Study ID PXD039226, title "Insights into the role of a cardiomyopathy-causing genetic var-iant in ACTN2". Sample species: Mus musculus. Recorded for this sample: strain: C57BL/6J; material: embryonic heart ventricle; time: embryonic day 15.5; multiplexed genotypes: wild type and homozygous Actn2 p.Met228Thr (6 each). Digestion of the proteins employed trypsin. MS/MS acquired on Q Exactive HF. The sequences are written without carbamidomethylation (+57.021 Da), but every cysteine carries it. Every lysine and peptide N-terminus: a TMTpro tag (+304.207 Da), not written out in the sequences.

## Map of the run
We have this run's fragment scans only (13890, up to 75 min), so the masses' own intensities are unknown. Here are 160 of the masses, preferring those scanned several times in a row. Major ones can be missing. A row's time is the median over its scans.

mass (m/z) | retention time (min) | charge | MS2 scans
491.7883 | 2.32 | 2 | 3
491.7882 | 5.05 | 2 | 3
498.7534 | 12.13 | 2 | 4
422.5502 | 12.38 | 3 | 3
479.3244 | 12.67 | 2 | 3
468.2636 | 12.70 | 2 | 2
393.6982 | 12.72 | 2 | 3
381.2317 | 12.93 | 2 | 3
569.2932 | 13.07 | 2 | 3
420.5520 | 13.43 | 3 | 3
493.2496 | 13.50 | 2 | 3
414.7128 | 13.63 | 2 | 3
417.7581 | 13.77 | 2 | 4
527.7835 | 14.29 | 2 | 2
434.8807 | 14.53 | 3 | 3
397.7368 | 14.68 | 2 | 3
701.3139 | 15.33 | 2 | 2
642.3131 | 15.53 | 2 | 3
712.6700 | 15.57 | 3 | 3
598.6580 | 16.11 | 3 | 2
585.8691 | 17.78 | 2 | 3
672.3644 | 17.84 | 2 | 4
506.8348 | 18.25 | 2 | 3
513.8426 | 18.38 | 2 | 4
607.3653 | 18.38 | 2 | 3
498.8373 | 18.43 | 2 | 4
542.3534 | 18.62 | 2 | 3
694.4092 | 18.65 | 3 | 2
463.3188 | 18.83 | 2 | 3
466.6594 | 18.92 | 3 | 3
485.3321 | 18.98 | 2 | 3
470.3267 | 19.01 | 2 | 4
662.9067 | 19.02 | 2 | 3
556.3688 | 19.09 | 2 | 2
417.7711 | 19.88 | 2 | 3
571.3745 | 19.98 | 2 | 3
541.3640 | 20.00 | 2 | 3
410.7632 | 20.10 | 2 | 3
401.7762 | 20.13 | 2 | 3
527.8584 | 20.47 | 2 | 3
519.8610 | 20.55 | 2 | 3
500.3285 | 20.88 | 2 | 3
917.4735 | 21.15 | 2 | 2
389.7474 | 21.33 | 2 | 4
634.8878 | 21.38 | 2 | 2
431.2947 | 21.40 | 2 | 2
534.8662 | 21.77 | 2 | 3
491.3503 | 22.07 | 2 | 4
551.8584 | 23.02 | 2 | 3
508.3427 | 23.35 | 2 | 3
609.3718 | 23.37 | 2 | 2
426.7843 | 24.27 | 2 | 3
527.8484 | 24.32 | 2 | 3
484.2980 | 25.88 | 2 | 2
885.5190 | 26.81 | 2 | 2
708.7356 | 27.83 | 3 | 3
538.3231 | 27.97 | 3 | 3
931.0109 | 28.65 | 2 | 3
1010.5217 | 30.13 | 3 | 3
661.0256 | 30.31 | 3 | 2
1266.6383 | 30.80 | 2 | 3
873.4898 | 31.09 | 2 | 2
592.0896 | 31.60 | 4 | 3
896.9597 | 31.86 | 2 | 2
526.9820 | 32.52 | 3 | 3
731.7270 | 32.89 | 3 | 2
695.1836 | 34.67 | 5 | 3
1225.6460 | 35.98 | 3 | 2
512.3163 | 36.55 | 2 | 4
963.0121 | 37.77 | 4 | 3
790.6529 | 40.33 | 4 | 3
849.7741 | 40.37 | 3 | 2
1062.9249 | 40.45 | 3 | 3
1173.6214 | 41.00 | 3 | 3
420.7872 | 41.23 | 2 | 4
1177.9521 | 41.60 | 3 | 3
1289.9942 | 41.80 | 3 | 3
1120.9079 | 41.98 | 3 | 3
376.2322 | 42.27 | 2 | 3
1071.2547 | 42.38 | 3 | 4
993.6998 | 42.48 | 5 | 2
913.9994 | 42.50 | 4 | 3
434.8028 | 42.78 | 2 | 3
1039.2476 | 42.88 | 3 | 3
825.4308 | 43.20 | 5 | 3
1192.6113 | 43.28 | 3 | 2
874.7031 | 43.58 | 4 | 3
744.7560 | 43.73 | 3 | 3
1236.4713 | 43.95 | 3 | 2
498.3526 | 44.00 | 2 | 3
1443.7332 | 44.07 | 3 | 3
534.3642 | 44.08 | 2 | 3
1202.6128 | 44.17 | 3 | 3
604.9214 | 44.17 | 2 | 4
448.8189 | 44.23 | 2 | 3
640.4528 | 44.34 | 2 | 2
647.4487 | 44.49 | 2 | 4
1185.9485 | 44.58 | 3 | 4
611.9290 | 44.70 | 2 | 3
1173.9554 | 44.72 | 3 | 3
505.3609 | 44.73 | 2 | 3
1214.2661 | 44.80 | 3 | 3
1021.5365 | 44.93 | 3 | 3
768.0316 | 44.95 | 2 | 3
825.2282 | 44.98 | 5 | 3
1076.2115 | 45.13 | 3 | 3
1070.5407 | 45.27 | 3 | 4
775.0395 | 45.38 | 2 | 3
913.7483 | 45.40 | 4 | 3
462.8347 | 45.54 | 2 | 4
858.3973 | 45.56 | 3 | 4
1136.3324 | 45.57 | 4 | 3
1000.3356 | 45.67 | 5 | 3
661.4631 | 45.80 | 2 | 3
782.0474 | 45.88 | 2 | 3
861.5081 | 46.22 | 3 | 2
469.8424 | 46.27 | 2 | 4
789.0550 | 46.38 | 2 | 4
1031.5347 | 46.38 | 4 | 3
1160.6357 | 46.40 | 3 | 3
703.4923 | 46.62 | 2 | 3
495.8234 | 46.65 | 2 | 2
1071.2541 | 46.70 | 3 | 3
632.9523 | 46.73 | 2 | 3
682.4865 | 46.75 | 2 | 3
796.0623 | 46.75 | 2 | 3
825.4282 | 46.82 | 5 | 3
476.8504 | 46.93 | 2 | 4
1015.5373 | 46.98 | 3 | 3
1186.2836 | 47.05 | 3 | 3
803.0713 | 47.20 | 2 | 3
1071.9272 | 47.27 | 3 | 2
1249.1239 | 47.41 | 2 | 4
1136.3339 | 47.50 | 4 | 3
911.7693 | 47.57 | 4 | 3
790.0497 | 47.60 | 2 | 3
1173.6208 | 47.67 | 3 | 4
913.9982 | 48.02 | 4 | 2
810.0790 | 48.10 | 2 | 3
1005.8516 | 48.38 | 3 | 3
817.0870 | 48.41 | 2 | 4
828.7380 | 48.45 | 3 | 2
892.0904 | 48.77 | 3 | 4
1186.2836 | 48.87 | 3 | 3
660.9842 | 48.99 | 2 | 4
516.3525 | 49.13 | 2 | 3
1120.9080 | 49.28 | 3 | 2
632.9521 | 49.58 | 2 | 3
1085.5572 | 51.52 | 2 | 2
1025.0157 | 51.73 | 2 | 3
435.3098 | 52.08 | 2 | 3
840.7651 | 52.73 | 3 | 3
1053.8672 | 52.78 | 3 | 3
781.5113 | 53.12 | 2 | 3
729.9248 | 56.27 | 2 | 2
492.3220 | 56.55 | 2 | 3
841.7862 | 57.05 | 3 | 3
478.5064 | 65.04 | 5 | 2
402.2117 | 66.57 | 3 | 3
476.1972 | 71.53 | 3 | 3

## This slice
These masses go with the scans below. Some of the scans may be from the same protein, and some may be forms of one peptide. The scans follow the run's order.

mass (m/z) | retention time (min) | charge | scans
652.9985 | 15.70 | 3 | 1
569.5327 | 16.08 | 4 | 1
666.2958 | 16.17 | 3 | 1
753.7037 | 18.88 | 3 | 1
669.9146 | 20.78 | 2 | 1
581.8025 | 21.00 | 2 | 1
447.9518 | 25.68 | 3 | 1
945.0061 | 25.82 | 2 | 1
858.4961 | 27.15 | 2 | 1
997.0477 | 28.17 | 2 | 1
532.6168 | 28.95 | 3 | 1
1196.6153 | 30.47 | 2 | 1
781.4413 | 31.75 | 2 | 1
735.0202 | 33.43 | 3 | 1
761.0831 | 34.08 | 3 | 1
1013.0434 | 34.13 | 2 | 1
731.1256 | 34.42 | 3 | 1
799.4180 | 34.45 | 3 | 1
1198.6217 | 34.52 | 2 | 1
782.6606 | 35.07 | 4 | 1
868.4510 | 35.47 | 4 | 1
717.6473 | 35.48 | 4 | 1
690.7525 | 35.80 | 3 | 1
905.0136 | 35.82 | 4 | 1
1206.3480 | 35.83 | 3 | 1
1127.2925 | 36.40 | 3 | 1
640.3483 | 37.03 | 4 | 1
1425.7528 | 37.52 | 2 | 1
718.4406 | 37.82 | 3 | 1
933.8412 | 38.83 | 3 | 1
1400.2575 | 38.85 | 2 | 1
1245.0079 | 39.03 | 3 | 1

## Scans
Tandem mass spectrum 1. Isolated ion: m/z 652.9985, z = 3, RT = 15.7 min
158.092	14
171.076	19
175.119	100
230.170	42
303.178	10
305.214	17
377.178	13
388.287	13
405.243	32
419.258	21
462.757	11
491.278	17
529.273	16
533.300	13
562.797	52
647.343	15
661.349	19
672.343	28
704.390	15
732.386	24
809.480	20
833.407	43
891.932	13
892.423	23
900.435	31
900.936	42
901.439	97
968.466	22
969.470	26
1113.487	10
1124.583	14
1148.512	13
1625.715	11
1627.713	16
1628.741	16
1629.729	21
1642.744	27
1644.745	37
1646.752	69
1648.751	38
Peak labels: 175.119 y1, 377.178 y3, 809.480 y4, 405.243 y4++, 462.757 y5++, 1124.583 y7, 562.797 y7++, 419.258 b1, 533.300 b2, 647.343 b3, 833.407 b5, 1148.512 b8, 158.092 y1-NH3, 305.214 intact tag
Likeliest peptide: NNNADAEDKSDR
Posterior probability: 0.99
Alternatives: none close
From: Polyglutamine-binding protein 1 (Pqbp1, Q91VJ5)

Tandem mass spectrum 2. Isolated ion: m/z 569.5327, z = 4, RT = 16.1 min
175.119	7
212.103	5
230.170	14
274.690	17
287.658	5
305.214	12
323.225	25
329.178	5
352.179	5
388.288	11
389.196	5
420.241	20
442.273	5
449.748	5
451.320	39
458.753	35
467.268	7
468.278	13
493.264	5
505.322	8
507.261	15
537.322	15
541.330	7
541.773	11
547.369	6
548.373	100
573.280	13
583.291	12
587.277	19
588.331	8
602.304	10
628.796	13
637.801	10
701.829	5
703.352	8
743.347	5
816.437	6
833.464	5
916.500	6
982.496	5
Peak labels: nothing assigned
Likeliest peptide: unidentified

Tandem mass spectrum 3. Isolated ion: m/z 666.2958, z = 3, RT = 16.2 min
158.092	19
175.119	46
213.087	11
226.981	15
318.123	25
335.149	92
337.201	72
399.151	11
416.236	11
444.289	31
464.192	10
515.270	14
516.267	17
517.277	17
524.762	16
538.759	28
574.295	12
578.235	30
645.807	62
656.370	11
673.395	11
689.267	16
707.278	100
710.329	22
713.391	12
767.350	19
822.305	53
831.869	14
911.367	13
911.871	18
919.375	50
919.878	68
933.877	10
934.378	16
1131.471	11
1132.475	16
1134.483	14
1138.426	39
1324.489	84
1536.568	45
Peak labels: 175.119 y1, 335.149 y2, 464.192 y3, 578.235 y4, 707.278 y5, 822.305 y6, 1138.426 y9, 1324.489 y11, 1536.568 y13, 673.395 b3, 337.201 b3++, 538.759 b7++, 645.807 b9++, 710.329 b10++, 767.350 b11++, 831.869 b12++, 158.092 y1-NH3, 318.123 y2-NH3, 689.267 y5-H2O, 656.370 b3-NH3, 713.391 b4-NH3, 213.087 int PD, 399.151 int PDGE
Likeliest peptide: RPDGEGCVDENECR
Posterior probability: 0.99
Alternatives: none close
From: Fibrillin-2 (Fbn2, Q61555)

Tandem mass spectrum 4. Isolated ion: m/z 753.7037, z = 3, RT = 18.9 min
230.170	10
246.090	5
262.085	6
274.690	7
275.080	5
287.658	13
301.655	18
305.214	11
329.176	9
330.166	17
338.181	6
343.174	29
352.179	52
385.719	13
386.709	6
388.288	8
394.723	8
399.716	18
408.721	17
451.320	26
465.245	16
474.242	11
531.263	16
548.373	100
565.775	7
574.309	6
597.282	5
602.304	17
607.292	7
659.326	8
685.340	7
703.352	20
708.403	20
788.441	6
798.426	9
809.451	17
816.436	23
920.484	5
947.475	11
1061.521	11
Peak labels: 451.320 y1, 548.373 y2, 274.690 y2++, 708.403 y3, 809.451 y4, 465.245 b1, 602.304 b2, 301.655 b2++, 703.352 b3, 352.179 b3++, 816.436 b4, 408.721 b4++, 947.475 b5, 474.242 b5++, 1061.521 b6, 531.263 b6++, 920.484 y5-NH3, 685.340 b3-H2O, 343.174 b3-H2O++, 798.426 b4-H2O, 399.716 b4-H2O++, 574.309 a2, 788.441 a4, 246.090 int MN, 262.085 int CT, 275.080 int NC, 305.214 intact tag
Likeliest peptide: CHTIMNCTQTCPK
Posterior probability: 0.99
Alternatives: none close
From: Succinate dehydrogenase [ubiquinone] iron-sulfur subunit, mitochondrial (Sdhb, Q9CQA3)

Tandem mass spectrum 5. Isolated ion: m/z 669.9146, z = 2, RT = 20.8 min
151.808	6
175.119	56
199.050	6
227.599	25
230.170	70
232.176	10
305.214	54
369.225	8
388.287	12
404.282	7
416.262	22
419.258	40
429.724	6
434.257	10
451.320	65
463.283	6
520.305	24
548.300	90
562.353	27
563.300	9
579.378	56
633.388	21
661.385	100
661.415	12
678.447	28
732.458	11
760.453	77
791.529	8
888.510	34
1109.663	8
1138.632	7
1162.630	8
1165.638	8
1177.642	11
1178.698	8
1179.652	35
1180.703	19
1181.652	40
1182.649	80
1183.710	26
Peak labels: nothing assigned
Likeliest peptide: none found

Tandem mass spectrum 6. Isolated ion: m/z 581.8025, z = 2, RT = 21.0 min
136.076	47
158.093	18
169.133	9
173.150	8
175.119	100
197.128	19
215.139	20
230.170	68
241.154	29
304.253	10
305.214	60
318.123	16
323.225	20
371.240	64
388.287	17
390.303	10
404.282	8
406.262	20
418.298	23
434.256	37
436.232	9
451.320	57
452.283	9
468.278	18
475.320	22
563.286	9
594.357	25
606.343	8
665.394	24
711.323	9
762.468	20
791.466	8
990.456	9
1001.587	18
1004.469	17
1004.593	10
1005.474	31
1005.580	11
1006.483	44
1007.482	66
Peak labels: 175.119 y1, 711.323 y6, 452.283 b1, 594.357 b3, 665.394 b4, 158.093 y1-NH3, 318.123 y2-NH3, 136.076 imm Y, 305.214 intact tag
Likeliest peptide: FAAAYCR
Posterior probability: 0.95
Alternatives: none close
From: Pyruvate dehydrogenase E1 component subunit alpha, somatic form, mitochondrial (Pdha1, P35486)

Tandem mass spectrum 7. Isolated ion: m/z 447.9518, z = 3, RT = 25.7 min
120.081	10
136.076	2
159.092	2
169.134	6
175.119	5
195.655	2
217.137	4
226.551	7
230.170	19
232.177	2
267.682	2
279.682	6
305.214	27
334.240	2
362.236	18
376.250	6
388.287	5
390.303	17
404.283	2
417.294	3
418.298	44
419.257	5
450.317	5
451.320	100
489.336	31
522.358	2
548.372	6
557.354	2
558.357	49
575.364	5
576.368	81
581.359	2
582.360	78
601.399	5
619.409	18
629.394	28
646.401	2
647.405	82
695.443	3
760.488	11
Peak labels: 451.320 y1, 582.360 y2, 695.443 y3, 418.298 b1, 489.336 b2, 576.368 b3, 647.405 b4, 760.488 b5, 558.357 b3-H2O, 629.394 b4-H2O, 390.303 a1, 548.372 a3, 619.409 a4, 305.214 intact tag
Likeliest peptide: IASAIMK
Posterior probability: 0.99
Alternatives: none close
From: Fumarate hydratase, mitochondrial (Fh, P97807)

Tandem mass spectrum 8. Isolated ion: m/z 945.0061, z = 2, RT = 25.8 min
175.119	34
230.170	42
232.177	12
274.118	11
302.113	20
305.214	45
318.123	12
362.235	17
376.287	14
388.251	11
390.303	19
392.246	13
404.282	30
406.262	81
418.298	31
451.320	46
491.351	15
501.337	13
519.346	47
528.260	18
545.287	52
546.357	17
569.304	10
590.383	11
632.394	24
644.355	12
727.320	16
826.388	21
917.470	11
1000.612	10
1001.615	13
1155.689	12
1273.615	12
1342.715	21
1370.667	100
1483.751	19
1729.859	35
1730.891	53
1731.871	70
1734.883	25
Peak labels: 175.119 y1, 545.287 y4, 644.355 y5, 917.470 y7, 1273.615 y11, 1370.667 y12, 1483.751 y13, 406.262 b1, 519.346 b2, 318.123 y2-NH3, 528.260 y4-NH3, 501.337 b2-H2O, 491.351 a2, 305.214 intact tag
Likeliest peptide: TLPGGNQCIVPICR
Posterior probability: 0.99
Alternatives: none close
From: Fibrillin-2 (Fbn2, Q61555) (or a close relative)

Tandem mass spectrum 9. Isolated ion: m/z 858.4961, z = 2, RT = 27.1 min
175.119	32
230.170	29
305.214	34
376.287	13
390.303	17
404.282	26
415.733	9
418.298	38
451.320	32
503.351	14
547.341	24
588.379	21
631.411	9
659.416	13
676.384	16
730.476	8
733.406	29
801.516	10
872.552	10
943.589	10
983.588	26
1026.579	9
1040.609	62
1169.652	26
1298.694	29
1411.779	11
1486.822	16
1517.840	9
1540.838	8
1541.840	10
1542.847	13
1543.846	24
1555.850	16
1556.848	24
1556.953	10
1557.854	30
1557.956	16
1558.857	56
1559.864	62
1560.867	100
Peak labels: 175.119 y1, 983.588 y9, 1040.609 y10, 1169.652 y11, 1298.694 y12, 418.298 b1, 547.341 b2, 676.384 b3, 733.406 b4, 1026.579 b7, 390.303 a1, 305.214 intact tag
Likeliest peptide: LEEGPPVTTVLTR
Posterior probability: 0.99
Alternatives: none close
From: Pyruvate dehydrogenase E1 component subunit alpha, somatic form, mitochondrial (Pdha1, P35486)
Looks chimeric with: VVAGVAAALAHK [z=2] - 451.320 y1, 503.351 b2, 588.379 y2, 631.411 b4, 659.416 y3, 730.476 b5, 801.516 b6, 872.552 b7, 943.589 b8

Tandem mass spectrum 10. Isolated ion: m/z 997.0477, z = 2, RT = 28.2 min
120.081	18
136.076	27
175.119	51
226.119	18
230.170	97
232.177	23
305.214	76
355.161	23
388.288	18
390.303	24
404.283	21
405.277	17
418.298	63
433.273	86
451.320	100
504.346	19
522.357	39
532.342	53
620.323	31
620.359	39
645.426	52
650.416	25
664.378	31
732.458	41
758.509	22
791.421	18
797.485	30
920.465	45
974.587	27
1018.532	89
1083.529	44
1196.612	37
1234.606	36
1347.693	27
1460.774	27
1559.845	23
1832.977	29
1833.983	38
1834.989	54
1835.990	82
Peak labels: 451.320 y1, 522.357 y2, 650.416 y3, 797.485 y4, 418.298 b1, 620.359 b3, 791.421 b5, 920.465 b6, 1083.529 b7, 1196.612 b8, 504.346 y2-H2O, 390.303 a1, 120.081 imm F, 136.076 imm Y, 305.214 intact tag
Likeliest peptide: LSDGNEYLFQAK
Posterior probability: 0.99
Alternatives: none close
From: Spectrin beta chain, non-erythrocytic 1 (Sptbn1, Q62261)

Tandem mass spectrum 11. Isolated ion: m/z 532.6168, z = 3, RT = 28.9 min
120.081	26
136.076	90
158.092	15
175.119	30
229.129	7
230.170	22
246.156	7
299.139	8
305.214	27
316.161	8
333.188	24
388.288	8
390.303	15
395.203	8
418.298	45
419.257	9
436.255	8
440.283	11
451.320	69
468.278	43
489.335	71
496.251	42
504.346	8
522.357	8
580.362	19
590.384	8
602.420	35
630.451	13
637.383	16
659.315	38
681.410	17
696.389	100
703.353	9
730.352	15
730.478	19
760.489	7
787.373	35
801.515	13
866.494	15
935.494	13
Peak labels: 175.119 y1, 246.156 y2, 333.188 y3, 496.251 y4, 659.315 y5, 730.352 y6, 787.373 y7, 468.278 b1, 696.389 b3, 866.494 b5, 158.092 y1-NH3, 229.129 y2-NH3, 316.161 y3-NH3, 440.283 a1, 136.076 imm Y, 305.214 intact tag
Likeliest peptide: YLDLGAYYSAR
Posterior probability: 0.99
Alternatives: none close
From: NADH dehydrogenase [ubiquinone] 1 beta subcomplex subunit 10 (Ndufb10, Q9DCS9)

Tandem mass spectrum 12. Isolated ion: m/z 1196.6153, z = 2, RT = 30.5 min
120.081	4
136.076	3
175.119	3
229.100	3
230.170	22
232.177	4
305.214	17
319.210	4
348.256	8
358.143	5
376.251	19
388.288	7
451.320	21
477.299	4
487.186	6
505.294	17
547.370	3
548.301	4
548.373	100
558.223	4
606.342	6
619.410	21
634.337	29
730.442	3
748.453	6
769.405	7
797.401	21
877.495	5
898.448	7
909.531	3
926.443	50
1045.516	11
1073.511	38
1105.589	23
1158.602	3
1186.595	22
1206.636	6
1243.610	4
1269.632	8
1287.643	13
Peak labels: 451.320 y1, 548.373 y2, 619.410 y3, 748.453 y4, 877.495 y5, 1105.589 y7, 1206.636 y8, 376.251 b1, 505.294 b2, 634.337 b3, 797.401 b4, 926.443 b5, 1073.511 b6, 1186.595 b7, 1287.643 b8, 730.442 y4-H2O, 1269.632 b8-H2O, 348.256 a1, 477.299 a2, 606.342 a3, 769.405 a4, 898.448 a5, 1045.516 a6, 1158.602 a7, 229.100 int PM, 358.143 int PME, 487.186 int PMEE, 558.223 int PMEEA, 120.081 imm F, 136.076 imm Y, 305.214 intact tag
Likeliest peptide: AEEYEFLTPMEEAPK
Posterior probability: 0.99
Alternatives: none close
From: Rho GDP-dissociation inhibitor 1 (Arhgdia, Q99PT1)

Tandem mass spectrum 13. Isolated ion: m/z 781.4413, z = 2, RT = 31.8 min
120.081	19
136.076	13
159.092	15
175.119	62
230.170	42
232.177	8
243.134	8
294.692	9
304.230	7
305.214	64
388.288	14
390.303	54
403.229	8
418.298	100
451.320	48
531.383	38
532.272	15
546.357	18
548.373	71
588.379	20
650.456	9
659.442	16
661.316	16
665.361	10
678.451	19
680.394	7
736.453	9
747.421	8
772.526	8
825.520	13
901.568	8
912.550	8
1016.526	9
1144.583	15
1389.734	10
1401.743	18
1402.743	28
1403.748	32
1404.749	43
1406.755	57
Peak labels: 175.119 y1, 403.229 y3, 532.272 y4, 661.316 y5, 1016.526 y8, 1144.583 y9, 418.298 b1, 546.357 b2, 659.442 b3, 772.526 b4, 901.568 b5, 390.303 a1, 305.214 intact tag
Likeliest peptide: IQLLEEELDR
Posterior probability: 0.99
Alternatives: none close
From: Tropomyosin alpha-4 chain (Tpm4, Q6IRU2)

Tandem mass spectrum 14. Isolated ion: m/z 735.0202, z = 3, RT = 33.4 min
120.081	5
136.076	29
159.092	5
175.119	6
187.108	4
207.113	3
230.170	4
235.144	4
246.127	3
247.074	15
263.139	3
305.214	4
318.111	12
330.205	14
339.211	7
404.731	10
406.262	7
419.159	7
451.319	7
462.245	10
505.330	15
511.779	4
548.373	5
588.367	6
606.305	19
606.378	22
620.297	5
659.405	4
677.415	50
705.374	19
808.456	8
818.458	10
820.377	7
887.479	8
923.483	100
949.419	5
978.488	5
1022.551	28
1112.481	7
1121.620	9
Peak labels: 175.119 y1, 620.297 y4, 820.377 y6, 949.419 y7, 1112.481 y8, 606.305 b3, 705.374 b4, 818.458 b5, 978.488 b6, 406.262 a1, 136.076 imm Y, 159.092 imm W, 305.214 intact tag
Likeliest peptide: EGDVLCIYEAEMQWR
Posterior probability: 0.99
Alternatives: none close
From: NADH dehydrogenase [ubiquinone] 1 beta subcomplex subunit 10 (Ndufb10, Q9DCS9)

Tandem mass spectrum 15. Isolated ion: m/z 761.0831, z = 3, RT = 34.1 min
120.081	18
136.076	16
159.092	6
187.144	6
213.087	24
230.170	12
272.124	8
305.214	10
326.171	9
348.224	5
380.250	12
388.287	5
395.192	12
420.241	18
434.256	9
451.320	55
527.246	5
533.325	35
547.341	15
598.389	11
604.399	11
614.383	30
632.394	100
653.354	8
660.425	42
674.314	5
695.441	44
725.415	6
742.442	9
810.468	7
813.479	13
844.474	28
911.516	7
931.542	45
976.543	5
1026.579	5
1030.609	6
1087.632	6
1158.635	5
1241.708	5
Peak labels: 451.320 y1, 614.383 y2, 742.442 y3, 813.479 y4, 976.543 y5, 420.241 b1, 533.325 b2, 632.394 b3, 844.474 b5, 1158.635 b8, 725.415 y3-NH3, 1026.579 b7-H2O, 604.399 a3, 213.087 int PD, 326.171 int PDL, 527.246 int PDLSN, 674.314 int PDLSNF, 120.081 imm F, 136.076 imm Y, 305.214 intact tag
Likeliest peptide: DLVPDLSNFYAQYK
Posterior probability: 0.99
Alternatives: none close
From: Succinate dehydrogenase [ubiquinone] iron-sulfur subunit, mitochondrial (Sdhb, Q9CQA3)
Looks chimeric with: EILVGDVGATITDPFK [z=3] - 547.341 b2, 598.389 y2, 660.425 b3, 695.441 y3, 810.468 y4, 911.516 y5, 931.542 b6, 1030.609 b7, 1087.632 b8

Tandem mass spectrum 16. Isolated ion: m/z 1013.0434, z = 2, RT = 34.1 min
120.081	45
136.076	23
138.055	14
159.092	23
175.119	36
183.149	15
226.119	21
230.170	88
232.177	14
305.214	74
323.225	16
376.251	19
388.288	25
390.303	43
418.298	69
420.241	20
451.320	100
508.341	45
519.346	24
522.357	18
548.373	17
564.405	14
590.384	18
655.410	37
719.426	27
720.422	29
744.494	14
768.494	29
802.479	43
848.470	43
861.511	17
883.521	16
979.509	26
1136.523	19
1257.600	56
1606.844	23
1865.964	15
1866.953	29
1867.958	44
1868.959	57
Peak labels: 451.320 y1, 508.341 y2, 655.410 y3, 768.494 y4, 883.521 y5, 418.298 b1, 519.346 b2, 590.384 b3, 719.426 b4, 848.470 b5, 979.509 b6, 1257.600 b8, 390.303 a1, 120.081 imm F, 136.076 imm Y, 305.214 intact tag
Likeliest peptide: ITAEEMYDIFGK
Posterior probability: 0.99
Alternatives: none close
From: Splicing factor 3B subunit 6 (Sf3b6, P59708)

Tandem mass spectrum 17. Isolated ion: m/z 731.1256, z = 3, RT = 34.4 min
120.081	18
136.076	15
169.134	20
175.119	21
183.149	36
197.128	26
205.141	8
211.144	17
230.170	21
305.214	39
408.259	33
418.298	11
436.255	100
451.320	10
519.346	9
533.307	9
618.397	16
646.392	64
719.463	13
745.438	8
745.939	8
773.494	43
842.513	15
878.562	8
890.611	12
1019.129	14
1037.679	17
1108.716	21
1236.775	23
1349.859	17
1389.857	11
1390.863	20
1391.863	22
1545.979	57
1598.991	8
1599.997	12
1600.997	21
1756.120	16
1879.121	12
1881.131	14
Peak labels: 175.119 y1, 890.611 y5, 1037.679 y6, 519.346 y6++, 1108.716 y7, 1236.775 y8, 1349.859 y9, 1545.979 y11, 773.494 y11++, 1756.120 y13, 878.562 y13++, 436.255 b1, 533.307 b2, 646.392 b3, 842.513 b5, 408.259 a1, 618.397 a3, 169.134 int PV-CO, 183.149 int PI-CO, 197.128 int PV, 211.144 int PI, 120.081 imm F, 305.214 intact tag
Likeliest peptide: MPIPVIQAFGILKR
Posterior probability: 0.99
Alternatives: none close
From: Fumarate hydratase, mitochondrial (Fh, P97807)

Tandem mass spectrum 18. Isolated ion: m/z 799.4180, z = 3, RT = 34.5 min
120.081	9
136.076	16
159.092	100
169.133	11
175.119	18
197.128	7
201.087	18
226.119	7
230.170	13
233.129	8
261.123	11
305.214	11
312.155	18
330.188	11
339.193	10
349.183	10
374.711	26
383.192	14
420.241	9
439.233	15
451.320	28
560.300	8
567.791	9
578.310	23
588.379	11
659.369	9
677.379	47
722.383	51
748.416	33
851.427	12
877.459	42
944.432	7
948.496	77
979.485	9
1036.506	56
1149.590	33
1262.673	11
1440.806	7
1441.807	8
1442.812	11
Peak labels: 175.119 y1, 349.183 y3, 722.383 y6, 851.427 y7, 979.485 y8, 1036.506 y9, 1149.590 y10, 1262.673 y11, 420.241 b1, 578.310 b3, 677.379 b4, 748.416 b5, 877.459 b6, 948.496 b7, 560.300 b3-H2O, 659.369 b4-H2O, 201.087 int AE, 233.129 int PY-CO, 261.123 int PY, 136.076 imm Y, 159.092 imm W, 305.214 intact tag
Likeliest peptide: DASVAEAWLLGQEPYLSSR
Posterior probability: 0.99
Alternatives: none close
From: Spectrin beta chain, non-erythrocytic 1 (Sptbn1, Q62261)

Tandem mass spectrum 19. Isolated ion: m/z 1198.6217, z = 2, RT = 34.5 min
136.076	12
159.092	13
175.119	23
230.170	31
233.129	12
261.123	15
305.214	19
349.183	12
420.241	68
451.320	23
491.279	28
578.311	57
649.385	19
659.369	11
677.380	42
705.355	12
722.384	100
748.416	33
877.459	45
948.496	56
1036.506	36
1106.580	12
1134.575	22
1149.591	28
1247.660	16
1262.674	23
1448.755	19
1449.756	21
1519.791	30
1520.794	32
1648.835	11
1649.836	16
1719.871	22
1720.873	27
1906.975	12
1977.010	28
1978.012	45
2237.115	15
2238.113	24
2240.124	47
The same neutral mass as scan 18, in a different charge state and at about the same time. The peaks in common include that scan's b6, b7, y1, y3, y6, y9, y10 and y11.
Peak labels: 175.119 y1, 349.183 y3, 722.384 y6, 1036.506 y9, 1149.591 y10, 1262.674 y11, 1448.755 y12, 1519.791 y13, 1648.835 y14, 1719.871 y15, 1977.010 y18, 420.241 b1, 491.279 b2, 578.311 b3, 677.380 b4, 748.416 b5, 877.459 b6, 948.496 b7, 1134.575 b8, 1247.660 b9, 705.355 y6-NH3, 659.369 b4-H2O, 649.385 a4, 1106.580 a8, 233.129 int PY-CO, 261.123 int PY, 136.076 imm Y, 159.092 imm W, 305.214 intact tag, 1449.756 y12 iso1, 1520.794 y13 iso1, 1649.836 y14 iso1, 1720.873 y15 iso1, 1978.012 y18 iso1
Likeliest peptide: DASVAEAWLLGQEPYLSSR
Posterior probability: 0.99
Alternatives: none close
From: Spectrin beta chain, non-erythrocytic 1 (Sptbn1, Q62261)

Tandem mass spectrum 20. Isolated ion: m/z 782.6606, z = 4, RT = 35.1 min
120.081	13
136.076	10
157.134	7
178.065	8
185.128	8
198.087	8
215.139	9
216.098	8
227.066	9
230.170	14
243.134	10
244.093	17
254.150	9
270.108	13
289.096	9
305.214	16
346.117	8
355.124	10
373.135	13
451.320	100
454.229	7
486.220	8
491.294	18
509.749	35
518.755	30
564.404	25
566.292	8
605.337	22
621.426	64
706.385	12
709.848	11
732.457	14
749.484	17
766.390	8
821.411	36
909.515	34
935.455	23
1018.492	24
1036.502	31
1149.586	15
Peak labels: 451.320 y1, 564.404 y2, 621.426 y3, 749.484 y4, 909.515 y5, 491.294 b1, 605.337 b2, 706.385 b3, 821.411 b4, 935.455 b5, 1036.502 b6, 1149.586 b7, 732.457 y4-NH3, 1018.492 b6-H2O, 157.134 int IA-CO, 185.128 int IA, 198.087 int NT-H2O, 215.139 int TL, 216.098 int NT, 243.134 int EI, 244.093 int DQ, 289.096 int CQ, 346.117 int CQG, 355.124 int EDQ-H2O, 373.135 int EDQ, 486.220 int IEDQ, 305.214 intact tag
Likeliest peptide: WNTDNTLGTEIAIEDQICQGLK
Posterior probability: 0.99
Alternatives: none close
From: Non-selective voltage-gated ion channel VDAC2 (Vdac2, Q60930)

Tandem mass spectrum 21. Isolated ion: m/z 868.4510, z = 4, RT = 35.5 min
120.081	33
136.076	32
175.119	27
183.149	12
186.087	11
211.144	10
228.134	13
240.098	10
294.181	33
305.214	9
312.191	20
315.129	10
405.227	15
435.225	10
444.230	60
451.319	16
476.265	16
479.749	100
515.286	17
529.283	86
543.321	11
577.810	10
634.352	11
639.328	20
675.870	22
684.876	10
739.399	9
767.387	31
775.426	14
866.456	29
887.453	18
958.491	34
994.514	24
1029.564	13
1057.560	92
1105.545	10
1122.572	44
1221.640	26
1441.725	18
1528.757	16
Peak labels: 175.119 y1, 405.227 y3, 476.265 y4, 639.328 y5, 767.387 y6, 866.456 y7, 994.514 y8, 1122.572 y9, 1221.640 y10, 1441.725 y12, 1528.757 y13, 543.321 b2, 887.453 b5, 444.230 b5++, 958.491 b6, 479.749 b6++, 1057.560 b7, 529.283 b7++, 577.810 b8++, 634.352 b9++, 684.876 b10++, 1105.545 y9-NH3, 435.225 b5-H2O++, 675.870 b10-H2O++, 1029.564 a7, 183.149 int PL-CO, 186.087 int GQ, 211.144 int PL, 228.134 int VQ, 294.181 int PLT-H2O, 312.191 int PLT, 315.129 int QDA, 120.081 imm F, 136.076 imm Y, 305.214 intact tag
Likeliest peptide: THTQDAVPLTLGQEFSGYVQQVQYAMVR
Posterior probability: 0.99
Alternatives: none close
From: Fumarate hydratase, mitochondrial (Fh, P97807)

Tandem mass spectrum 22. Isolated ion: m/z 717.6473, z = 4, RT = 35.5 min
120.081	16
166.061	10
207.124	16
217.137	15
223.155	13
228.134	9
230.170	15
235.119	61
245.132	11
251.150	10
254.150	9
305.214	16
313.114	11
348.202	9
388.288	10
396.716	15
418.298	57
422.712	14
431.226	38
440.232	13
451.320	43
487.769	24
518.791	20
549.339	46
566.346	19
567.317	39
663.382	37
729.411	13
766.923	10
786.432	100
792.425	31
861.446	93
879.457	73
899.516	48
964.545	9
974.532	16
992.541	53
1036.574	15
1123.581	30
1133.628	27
Peak labels: 451.320 y1, 566.346 y2, 729.411 y3, 786.432 y4, 899.516 y5, 1036.574 y6, 518.791 y6++, 1133.628 y7, 567.317 y7++, 766.923 y11++, 418.298 b1, 549.339 b2, 663.382 b3, 792.425 b4, 879.457 b5, 992.541 b6, 1123.581 b7, 861.446 b5-H2O, 974.532 b6-H2O, 964.545 a6, 207.124 int PH-CO, 217.137 int LM-CO, 223.155 int HI-CO, 228.134 int LN, 235.119 int PH, 245.132 int LM, 251.150 int HI, 348.202 int PHI, 305.214 intact tag
Likeliest peptide: LMNESLMLVTALNPHIGYDK
Posterior probability: 0.99
Alternatives: none close
From: Fumarate hydratase, mitochondrial (Fh, P97807)

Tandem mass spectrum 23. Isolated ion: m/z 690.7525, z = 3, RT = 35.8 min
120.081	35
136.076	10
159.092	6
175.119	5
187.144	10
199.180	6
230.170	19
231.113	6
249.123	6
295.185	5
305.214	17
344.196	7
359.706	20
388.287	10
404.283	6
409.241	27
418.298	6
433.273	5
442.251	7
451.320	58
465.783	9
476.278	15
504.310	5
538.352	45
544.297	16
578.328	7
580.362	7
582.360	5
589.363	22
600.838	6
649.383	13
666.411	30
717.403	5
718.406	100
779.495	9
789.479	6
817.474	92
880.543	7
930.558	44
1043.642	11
Peak labels: 451.320 y1, 538.352 y2, 666.411 y3, 779.495 y4, 880.543 y5, 476.278 b2, 589.363 b3, 718.406 b4, 817.474 b5, 930.558 b6, 1043.642 b7, 649.383 y3-NH3, 789.479 y11-NH3++, 231.113 int FT-H2O, 249.123 int FT, 120.081 imm F, 305.214 intact tag
Likeliest peptide: GNLEVLLFTIQSK
Posterior probability: 0.99
Alternatives: none close
From: Spectrin beta chain, non-erythrocytic 1 (Sptbn1, Q62261)

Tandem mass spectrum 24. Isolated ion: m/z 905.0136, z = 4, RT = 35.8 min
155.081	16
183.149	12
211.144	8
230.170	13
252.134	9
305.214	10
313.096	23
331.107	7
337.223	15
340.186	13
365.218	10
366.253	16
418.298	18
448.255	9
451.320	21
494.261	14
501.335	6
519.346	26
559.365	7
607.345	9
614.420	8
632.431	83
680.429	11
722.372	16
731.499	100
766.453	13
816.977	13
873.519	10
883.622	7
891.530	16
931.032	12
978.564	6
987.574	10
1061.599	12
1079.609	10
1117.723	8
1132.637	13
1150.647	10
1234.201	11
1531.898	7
Peak labels: 451.320 y1, 883.622 y2, 1117.723 y4, 559.365 y4++, 680.429 y6++, 1531.898 y8, 766.453 y8++, 816.977 y9++, 873.519 y10++, 931.032 y11++, 987.574 y12++, 1234.201 y17++, 418.298 b1, 519.346 b2, 632.431 b3, 731.499 b4, 891.530 b5, 978.564 b6, 1079.609 b7, 1150.647 b8, 501.335 b2-H2O, 614.420 b3-H2O, 1061.599 b7-H2O, 1132.637 b8-H2O, 155.081 int PG, 183.149 int PL-CO, 211.144 int PL, 252.134 int PGP, 340.186 int PLE, 365.218 int PGPL, 494.261 int PGPLE, 607.345 int PGPLEL, 305.214 intact tag
Likeliest peptide: LTLVCSTAPGPLELDLTGDLESFKK
Posterior probability: 0.99
Alternatives: none close
From: Rho GDP-dissociation inhibitor 1 (Arhgdia, Q99PT1)

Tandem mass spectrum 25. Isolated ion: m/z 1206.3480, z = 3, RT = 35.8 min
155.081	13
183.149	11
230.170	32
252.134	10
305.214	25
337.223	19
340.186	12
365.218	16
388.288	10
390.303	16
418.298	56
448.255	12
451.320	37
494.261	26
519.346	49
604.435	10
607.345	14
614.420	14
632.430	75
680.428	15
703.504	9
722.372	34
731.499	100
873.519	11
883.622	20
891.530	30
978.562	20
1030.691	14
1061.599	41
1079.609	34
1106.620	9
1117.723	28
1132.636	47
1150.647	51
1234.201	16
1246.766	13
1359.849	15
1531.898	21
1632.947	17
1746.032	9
Same neutral mass as scan 24, in a different charge state and at about the same time. The peaks in common include that scan's b8, y1, y2, y4, y6++, y8, y10++ and y17++.
Peak labels: 451.320 y1, 883.622 y2, 1030.691 y3, 1117.723 y4, 1246.766 y5, 1359.849 y6, 680.428 y6++, 1531.898 y8, 1632.947 y9, 1746.032 y10, 873.519 y10++, 1234.201 y17++, 418.298 b1, 519.346 b2, 632.430 b3, 731.499 b4, 891.530 b5, 978.562 b6, 1079.609 b7, 1150.647 b8, 614.420 b3-H2O, 1061.599 b7-H2O, 1132.636 b8-H2O, 390.303 a1, 604.435 a3, 703.504 a4, 155.081 int PG, 252.134 int PGP, 340.186 int PLE, 365.218 int PGPL, 494.261 int PGPLE, 607.345 int PGPLEL, 305.214 intact tag
Likeliest peptide: LTLVCSTAPGPLELDLTGDLESFKK
Posterior probability: 0.99
Alternatives: none close
From: Rho GDP-dissociation inhibitor 1 (Arhgdia, Q99PT1)

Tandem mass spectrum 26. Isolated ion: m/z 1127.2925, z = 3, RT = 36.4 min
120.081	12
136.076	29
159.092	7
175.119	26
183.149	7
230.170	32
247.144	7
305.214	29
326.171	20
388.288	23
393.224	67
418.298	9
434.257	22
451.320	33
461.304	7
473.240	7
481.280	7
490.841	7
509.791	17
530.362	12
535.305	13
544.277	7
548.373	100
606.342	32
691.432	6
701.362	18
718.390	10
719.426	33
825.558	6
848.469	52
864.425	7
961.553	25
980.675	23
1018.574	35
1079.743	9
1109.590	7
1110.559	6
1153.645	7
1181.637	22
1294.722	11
Peak labels: 451.320 y1, 548.373 y2, 980.675 y3, 490.841 y3++, 1079.743 y4, 434.257 b1, 535.305 b2, 606.342 b3, 719.426 b4, 848.469 b5, 961.553 b6, 1018.574 b7, 1181.637 b8, 1294.722 b9, 530.362 y2-H2O, 691.432 a4, 1153.645 a8, 120.081 imm F, 136.076 imm Y, 159.092 imm W, 305.214 intact tag
Likeliest peptide: ETAIELGYLTAEQFDEWVKPK
Posterior probability: 0.99
Alternatives: none close
From: Fumarate hydratase, mitochondrial (Fh, P97807)

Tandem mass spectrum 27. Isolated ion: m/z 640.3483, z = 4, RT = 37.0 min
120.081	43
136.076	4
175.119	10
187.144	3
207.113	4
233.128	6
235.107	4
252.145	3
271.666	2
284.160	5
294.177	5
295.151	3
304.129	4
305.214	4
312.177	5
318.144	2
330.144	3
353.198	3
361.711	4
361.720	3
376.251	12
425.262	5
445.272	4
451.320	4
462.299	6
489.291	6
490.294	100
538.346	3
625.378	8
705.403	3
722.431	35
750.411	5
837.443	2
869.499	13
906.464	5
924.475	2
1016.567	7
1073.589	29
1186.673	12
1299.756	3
Peak labels: 175.119 y1, 312.177 y2, 425.262 y3, 538.346 y4, 625.378 y5, 722.431 y6, 361.720 y6++, 869.499 y7, 1016.567 y8, 1073.589 y9, 1186.673 y10, 1299.756 y11, 376.251 b1, 490.294 b2, 750.411 b4, 837.443 b5, 924.475 b6, 295.151 y2-NH3, 705.403 y6-NH3, 906.464 b6-H2O, 462.299 a2, 207.113 int SF-CO, 235.107 int SF, 120.081 imm F, 136.076 imm Y, 305.214 intact tag
Likeliest peptide: ANPYSSFSTLLGFFPSIIHR
Posterior probability: 0.99
Alternatives: none close
From: NADH-ubiquinone oxidoreductase chain 5 (Mtnd5, P03921)

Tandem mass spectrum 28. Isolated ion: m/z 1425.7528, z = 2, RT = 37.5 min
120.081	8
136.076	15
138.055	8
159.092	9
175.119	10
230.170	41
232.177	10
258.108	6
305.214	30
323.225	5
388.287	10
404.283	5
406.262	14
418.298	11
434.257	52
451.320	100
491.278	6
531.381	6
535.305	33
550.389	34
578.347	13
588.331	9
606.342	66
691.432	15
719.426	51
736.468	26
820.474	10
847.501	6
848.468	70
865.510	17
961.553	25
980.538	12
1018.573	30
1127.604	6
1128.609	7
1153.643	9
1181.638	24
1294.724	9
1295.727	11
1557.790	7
Compared with scan 26, the neutral mass is about 529.36 Da lighter. The peaks in common include scan 26's b3, b4, b5, b6, b7, b8, b9 and y1. Moved by the same mass: scan 26's y4 to 550.389 (y2 here).
Peak labels: 451.320 y1, 550.389 y2, 736.468 y3, 865.510 y4, 980.538 y5, 1127.604 y6, 434.257 b1, 535.305 b2, 606.342 b3, 719.426 b4, 848.468 b5, 961.553 b6, 1018.573 b7, 1181.638 b8, 1294.724 b9, 847.501 y4-H2O, 588.331 b3-H2O, 406.262 a1, 578.347 a3, 691.432 a4, 820.474 a5, 1153.643 a8, 258.108 int EQ, 120.081 imm F, 136.076 imm Y, 159.092 imm W, 305.214 intact tag, 1128.609 y6 iso1, 1295.727 b9 iso1
Likeliest peptide: ETAIELGYLTAEQFDEWVK
Posterior probability: 0.99
Alternatives: none close
From: Fumarate hydratase, mitochondrial (Fh, P97807)

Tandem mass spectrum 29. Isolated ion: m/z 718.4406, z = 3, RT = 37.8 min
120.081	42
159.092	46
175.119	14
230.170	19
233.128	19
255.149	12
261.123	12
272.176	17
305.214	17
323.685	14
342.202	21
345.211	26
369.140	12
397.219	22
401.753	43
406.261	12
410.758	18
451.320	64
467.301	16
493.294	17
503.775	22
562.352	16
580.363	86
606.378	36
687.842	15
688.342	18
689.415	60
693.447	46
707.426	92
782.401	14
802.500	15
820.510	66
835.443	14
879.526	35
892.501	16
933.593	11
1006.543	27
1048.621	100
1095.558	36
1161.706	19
Peak labels: 451.320 y1, 580.363 y2, 693.447 y3, 879.526 y4, 406.261 b1, 493.294 b2, 606.378 b3, 707.426 b4, 820.510 b5, 933.593 b6, 1048.621 b7, 1161.706 b8, 562.352 y2-H2O, 689.415 b4-H2O, 802.500 b5-H2O, 342.202 int LLD, 159.092 imm W, 305.214 intact tag
Likeliest peptide: TSLTLLDLIWLEK
Posterior probability: 0.99
Alternatives: none close
From: NADH-ubiquinone oxidoreductase chain 5 (Mtnd5, P03921)

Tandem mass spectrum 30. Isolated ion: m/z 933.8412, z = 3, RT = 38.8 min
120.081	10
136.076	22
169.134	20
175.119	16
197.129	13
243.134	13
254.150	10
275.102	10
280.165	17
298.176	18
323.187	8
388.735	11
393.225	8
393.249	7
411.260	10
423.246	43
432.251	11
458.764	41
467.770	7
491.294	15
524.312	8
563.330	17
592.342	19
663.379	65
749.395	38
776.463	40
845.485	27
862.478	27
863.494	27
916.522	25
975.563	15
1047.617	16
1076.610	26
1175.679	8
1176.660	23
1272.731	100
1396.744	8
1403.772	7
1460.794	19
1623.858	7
Peak labels: 175.119 y1, 393.225 y3, 563.330 y5, 749.395 y7, 862.478 y8, 975.563 y9, 1076.610 y10, 1175.679 y11, 1272.731 y12, 1403.772 y13, 1460.794 y14, 1623.858 y15, 491.294 b1, 592.342 b2, 663.379 b3, 776.463 b4, 863.494 b5, 1047.617 b7, 1176.660 b8, 1396.744 b10, 845.485 b5-H2O, 916.522 b6-H2O, 169.134 int PV-CO, 197.129 int PV, 243.134 int LE, 280.165 int PVT-H2O, 298.176 int PVT, 411.260 int PVTL, 120.081 imm F, 136.076 imm Y
Likeliest peptide: WTAISALEYGMPVTLIGEAVFAR
Posterior probability: 0.99
Alternatives: none close
From: 6-phosphogluconate dehydrogenase, decarboxylating (Pgd, Q9DCD0)

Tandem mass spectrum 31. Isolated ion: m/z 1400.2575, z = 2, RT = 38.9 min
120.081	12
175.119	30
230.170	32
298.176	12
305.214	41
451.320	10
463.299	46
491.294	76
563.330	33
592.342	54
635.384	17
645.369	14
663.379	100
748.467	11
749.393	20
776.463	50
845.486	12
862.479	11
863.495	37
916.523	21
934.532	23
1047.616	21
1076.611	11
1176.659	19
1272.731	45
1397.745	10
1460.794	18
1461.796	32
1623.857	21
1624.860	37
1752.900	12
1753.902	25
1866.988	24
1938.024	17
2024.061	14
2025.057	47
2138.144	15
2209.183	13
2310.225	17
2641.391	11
The same neutral mass as scan 30, in a different charge state and at about the same time. Shared peaks include scan 30's y1, y5, y7, y8, y10, y12, y14 and y15.
Peak labels: 175.119 y1, 563.330 y5, 749.393 y7, 862.479 y8, 1076.611 y10, 1272.731 y12, 1460.794 y14, 1623.857 y15, 1752.900 y16, 2024.061 y19, 491.294 b1, 592.342 b2, 663.379 b3, 776.463 b4, 863.495 b5, 934.532 b6, 1047.616 b7, 1176.659 b8, 1938.024 b15, 645.369 b3-H2O, 845.486 b5-H2O, 916.523 b6-H2O, 463.299 a1, 635.384 a3, 748.467 a4, 298.176 int PVT, 120.081 imm F, 305.214 intact tag, 1624.860 y15 iso1, 1753.902 y16 iso1
Likeliest peptide: WTAISALEYGMPVTLIGEAVFAR
Posterior probability: 0.99
Alternatives: none close
From: 6-phosphogluconate dehydrogenase, decarboxylating (Pgd, Q9DCD0)

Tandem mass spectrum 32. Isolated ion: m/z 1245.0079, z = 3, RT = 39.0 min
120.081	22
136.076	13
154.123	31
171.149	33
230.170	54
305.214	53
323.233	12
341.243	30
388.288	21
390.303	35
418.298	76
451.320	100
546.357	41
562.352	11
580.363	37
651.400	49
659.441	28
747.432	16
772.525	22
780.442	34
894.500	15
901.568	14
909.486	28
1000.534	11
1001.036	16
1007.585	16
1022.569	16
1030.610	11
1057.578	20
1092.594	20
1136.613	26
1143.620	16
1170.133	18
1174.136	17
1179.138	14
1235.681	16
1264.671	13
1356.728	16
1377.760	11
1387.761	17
Compared with scan 13, the neutral mass is about 2171.13 Da heavier. The peaks in common include that scan's b1, b2, b3, b4 and b5.
Peak labels: 451.320 y1, 580.363 y2, 651.400 y3, 780.442 y4, 909.486 y5, 1022.569 y6, 1136.613 y7, 1264.671 y8, 1377.760 y9, 418.298 b1, 546.357 b2, 659.441 b3, 772.525 b4, 901.568 b5, 1030.610 b6, 1387.761 b9, 1000.534 b14++, 1092.594 b16++, 562.352 y2-H2O, 1170.133 b18-NH3++, 390.303 a1, 305.214 intact tag, 1001.036 b14++ iso1
Likeliest peptide: IQLLEEELDRAQEQLATALQNLEEAEK
Posterior probability: 0.99
Alternatives: none close
From: Tropomyosin alpha-4 chain (Tpm4, Q6IRU2)

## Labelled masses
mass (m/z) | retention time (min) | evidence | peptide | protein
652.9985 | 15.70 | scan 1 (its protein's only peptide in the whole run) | NNNADAEDKSDR | Pqbp1 (rests on one peptide)
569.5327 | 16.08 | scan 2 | no label | -
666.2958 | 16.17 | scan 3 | RPDGEGCVDENECR | Fbn2
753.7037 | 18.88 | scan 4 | CHTIMNCTQTCPK | Sdhb
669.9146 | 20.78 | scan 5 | no label | -
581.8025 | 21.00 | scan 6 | FAAAYCR | Pdha1
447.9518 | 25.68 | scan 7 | IASAIMK | Fh
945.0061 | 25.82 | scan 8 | TLPGGNQCIVPICR | Fbn2 (or a close relative)
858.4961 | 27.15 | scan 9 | LEEGPPVTTVLTR | Pdha1
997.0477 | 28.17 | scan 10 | LSDGNEYLFQAK | Sptbn1
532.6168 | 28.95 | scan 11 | YLDLGAYYSAR | Ndufb10
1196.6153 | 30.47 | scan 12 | AEEYEFLTPMEEAPK | Arhgdia
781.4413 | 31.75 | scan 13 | IQLLEEELDR | Tpm4
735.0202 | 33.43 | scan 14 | EGDVLCIYEAEMQWR | Ndufb10
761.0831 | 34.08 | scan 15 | DLVPDLSNFYAQYK | Sdhb
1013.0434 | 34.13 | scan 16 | ITAEEMYDIFGK | Sf3b6
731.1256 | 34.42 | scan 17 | MPIPVIQAFGILKR | Fh
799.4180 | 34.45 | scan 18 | DASVAEAWLLGQEPYLSSR | Sptbn1
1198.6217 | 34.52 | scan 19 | DASVAEAWLLGQEPYLSSR | Sptbn1
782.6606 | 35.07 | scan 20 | WNTDNTLGTEIAIEDQICQGLK | Vdac2
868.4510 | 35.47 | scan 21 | THTQDAVPLTLGQEFSGYVQQVQYAMVR | Fh
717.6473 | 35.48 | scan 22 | LMNESLMLVTALNPHIGYDK | Fh
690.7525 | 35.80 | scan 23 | GNLEVLLFTIQSK | Sptbn1
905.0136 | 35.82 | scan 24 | LTLVCSTAPGPLELDLTGDLESFKK | Arhgdia
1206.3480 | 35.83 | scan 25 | LTLVCSTAPGPLELDLTGDLESFKK | Arhgdia
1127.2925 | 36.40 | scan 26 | ETAIELGYLTAEQFDEWVKPK | Fh
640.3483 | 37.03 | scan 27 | ANPYSSFSTLLGFFPSIIHR | Mtnd5
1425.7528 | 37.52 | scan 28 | ETAIELGYLTAEQFDEWVK | Fh
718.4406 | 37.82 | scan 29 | TSLTLLDLIWLEK | Mtnd5
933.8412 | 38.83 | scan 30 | WTAISALEYGMPVTLIGEAVFAR | Pgd
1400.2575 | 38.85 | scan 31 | WTAISALEYGMPVTLIGEAVFAR | Pgd
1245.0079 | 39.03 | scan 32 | IQLLEEELDRAQEQLATALQNLEEAEK | Tpm4

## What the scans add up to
- Scans 3 and 8: 2 peptides of Fibrillin-2 (Fbn2, Q61555). These scans cover residues 103-116 and 2323-2336 of its 2907 residues. 1 of the peptides could also come from a close relative.
- Scans 4 and 15: 2 peptides of Succinate dehydrogenase [ubiquinone] iron-sulfur subunit, mitochondrial (Sdhb, Q9CQA3). These scans cover residues 140-153 and 245-257 of its 282 residues.
- Scans 6 and 9: 2 peptides of Pyruvate dehydrogenase E1 component subunit alpha, somatic form, mitochondrial (Pdha1, P35486). These scans cover residues 46-58 and 268-274 of its 390 residues.
- Scans 7, 17, 21, 22, 26 and 28: 6 peptides of Fumarate hydratase, mitochondrial (Fh, P97807). These scans cover residues 85-98, 113-119, 231-258, 445-464 and 481-501 of its 507 residues.
- Scans 10, 18, 19 and 23: 3 peptides of Spectrin beta chain, non-erythrocytic 1 (Sptbn1, Q62261). These scans cover residues 360-372, 2025-2043 and 2278-2289 of its 2363 residues.
- Scans 11 and 14: 2 peptides of NADH dehydrogenase [ubiquinone] 1 beta subcomplex subunit 10 (Ndufb10, Q9DCS9). These scans cover residues 79-93 and 143-153 of its 176 residues.
- Scans 12, 24 and 25: 2 peptides of Rho GDP-dissociation inhibitor 1 (Arhgdia, Q99PT1). These scans cover residues 75-99 and 153-167 of its 204 residues.
- Scans 13 and 32: 2 peptides of Tropomyosin alpha-4 chain (Tpm4, Q6IRU2). These scans cover residues 56-82 of its 248 residues.
- Scans 27 and 29: 2 peptides of NADH-ubiquinone oxidoreductase chain 5 (Mtnd5, P03921). These scans cover residues 516-535 and 548-560 of its 607 residues.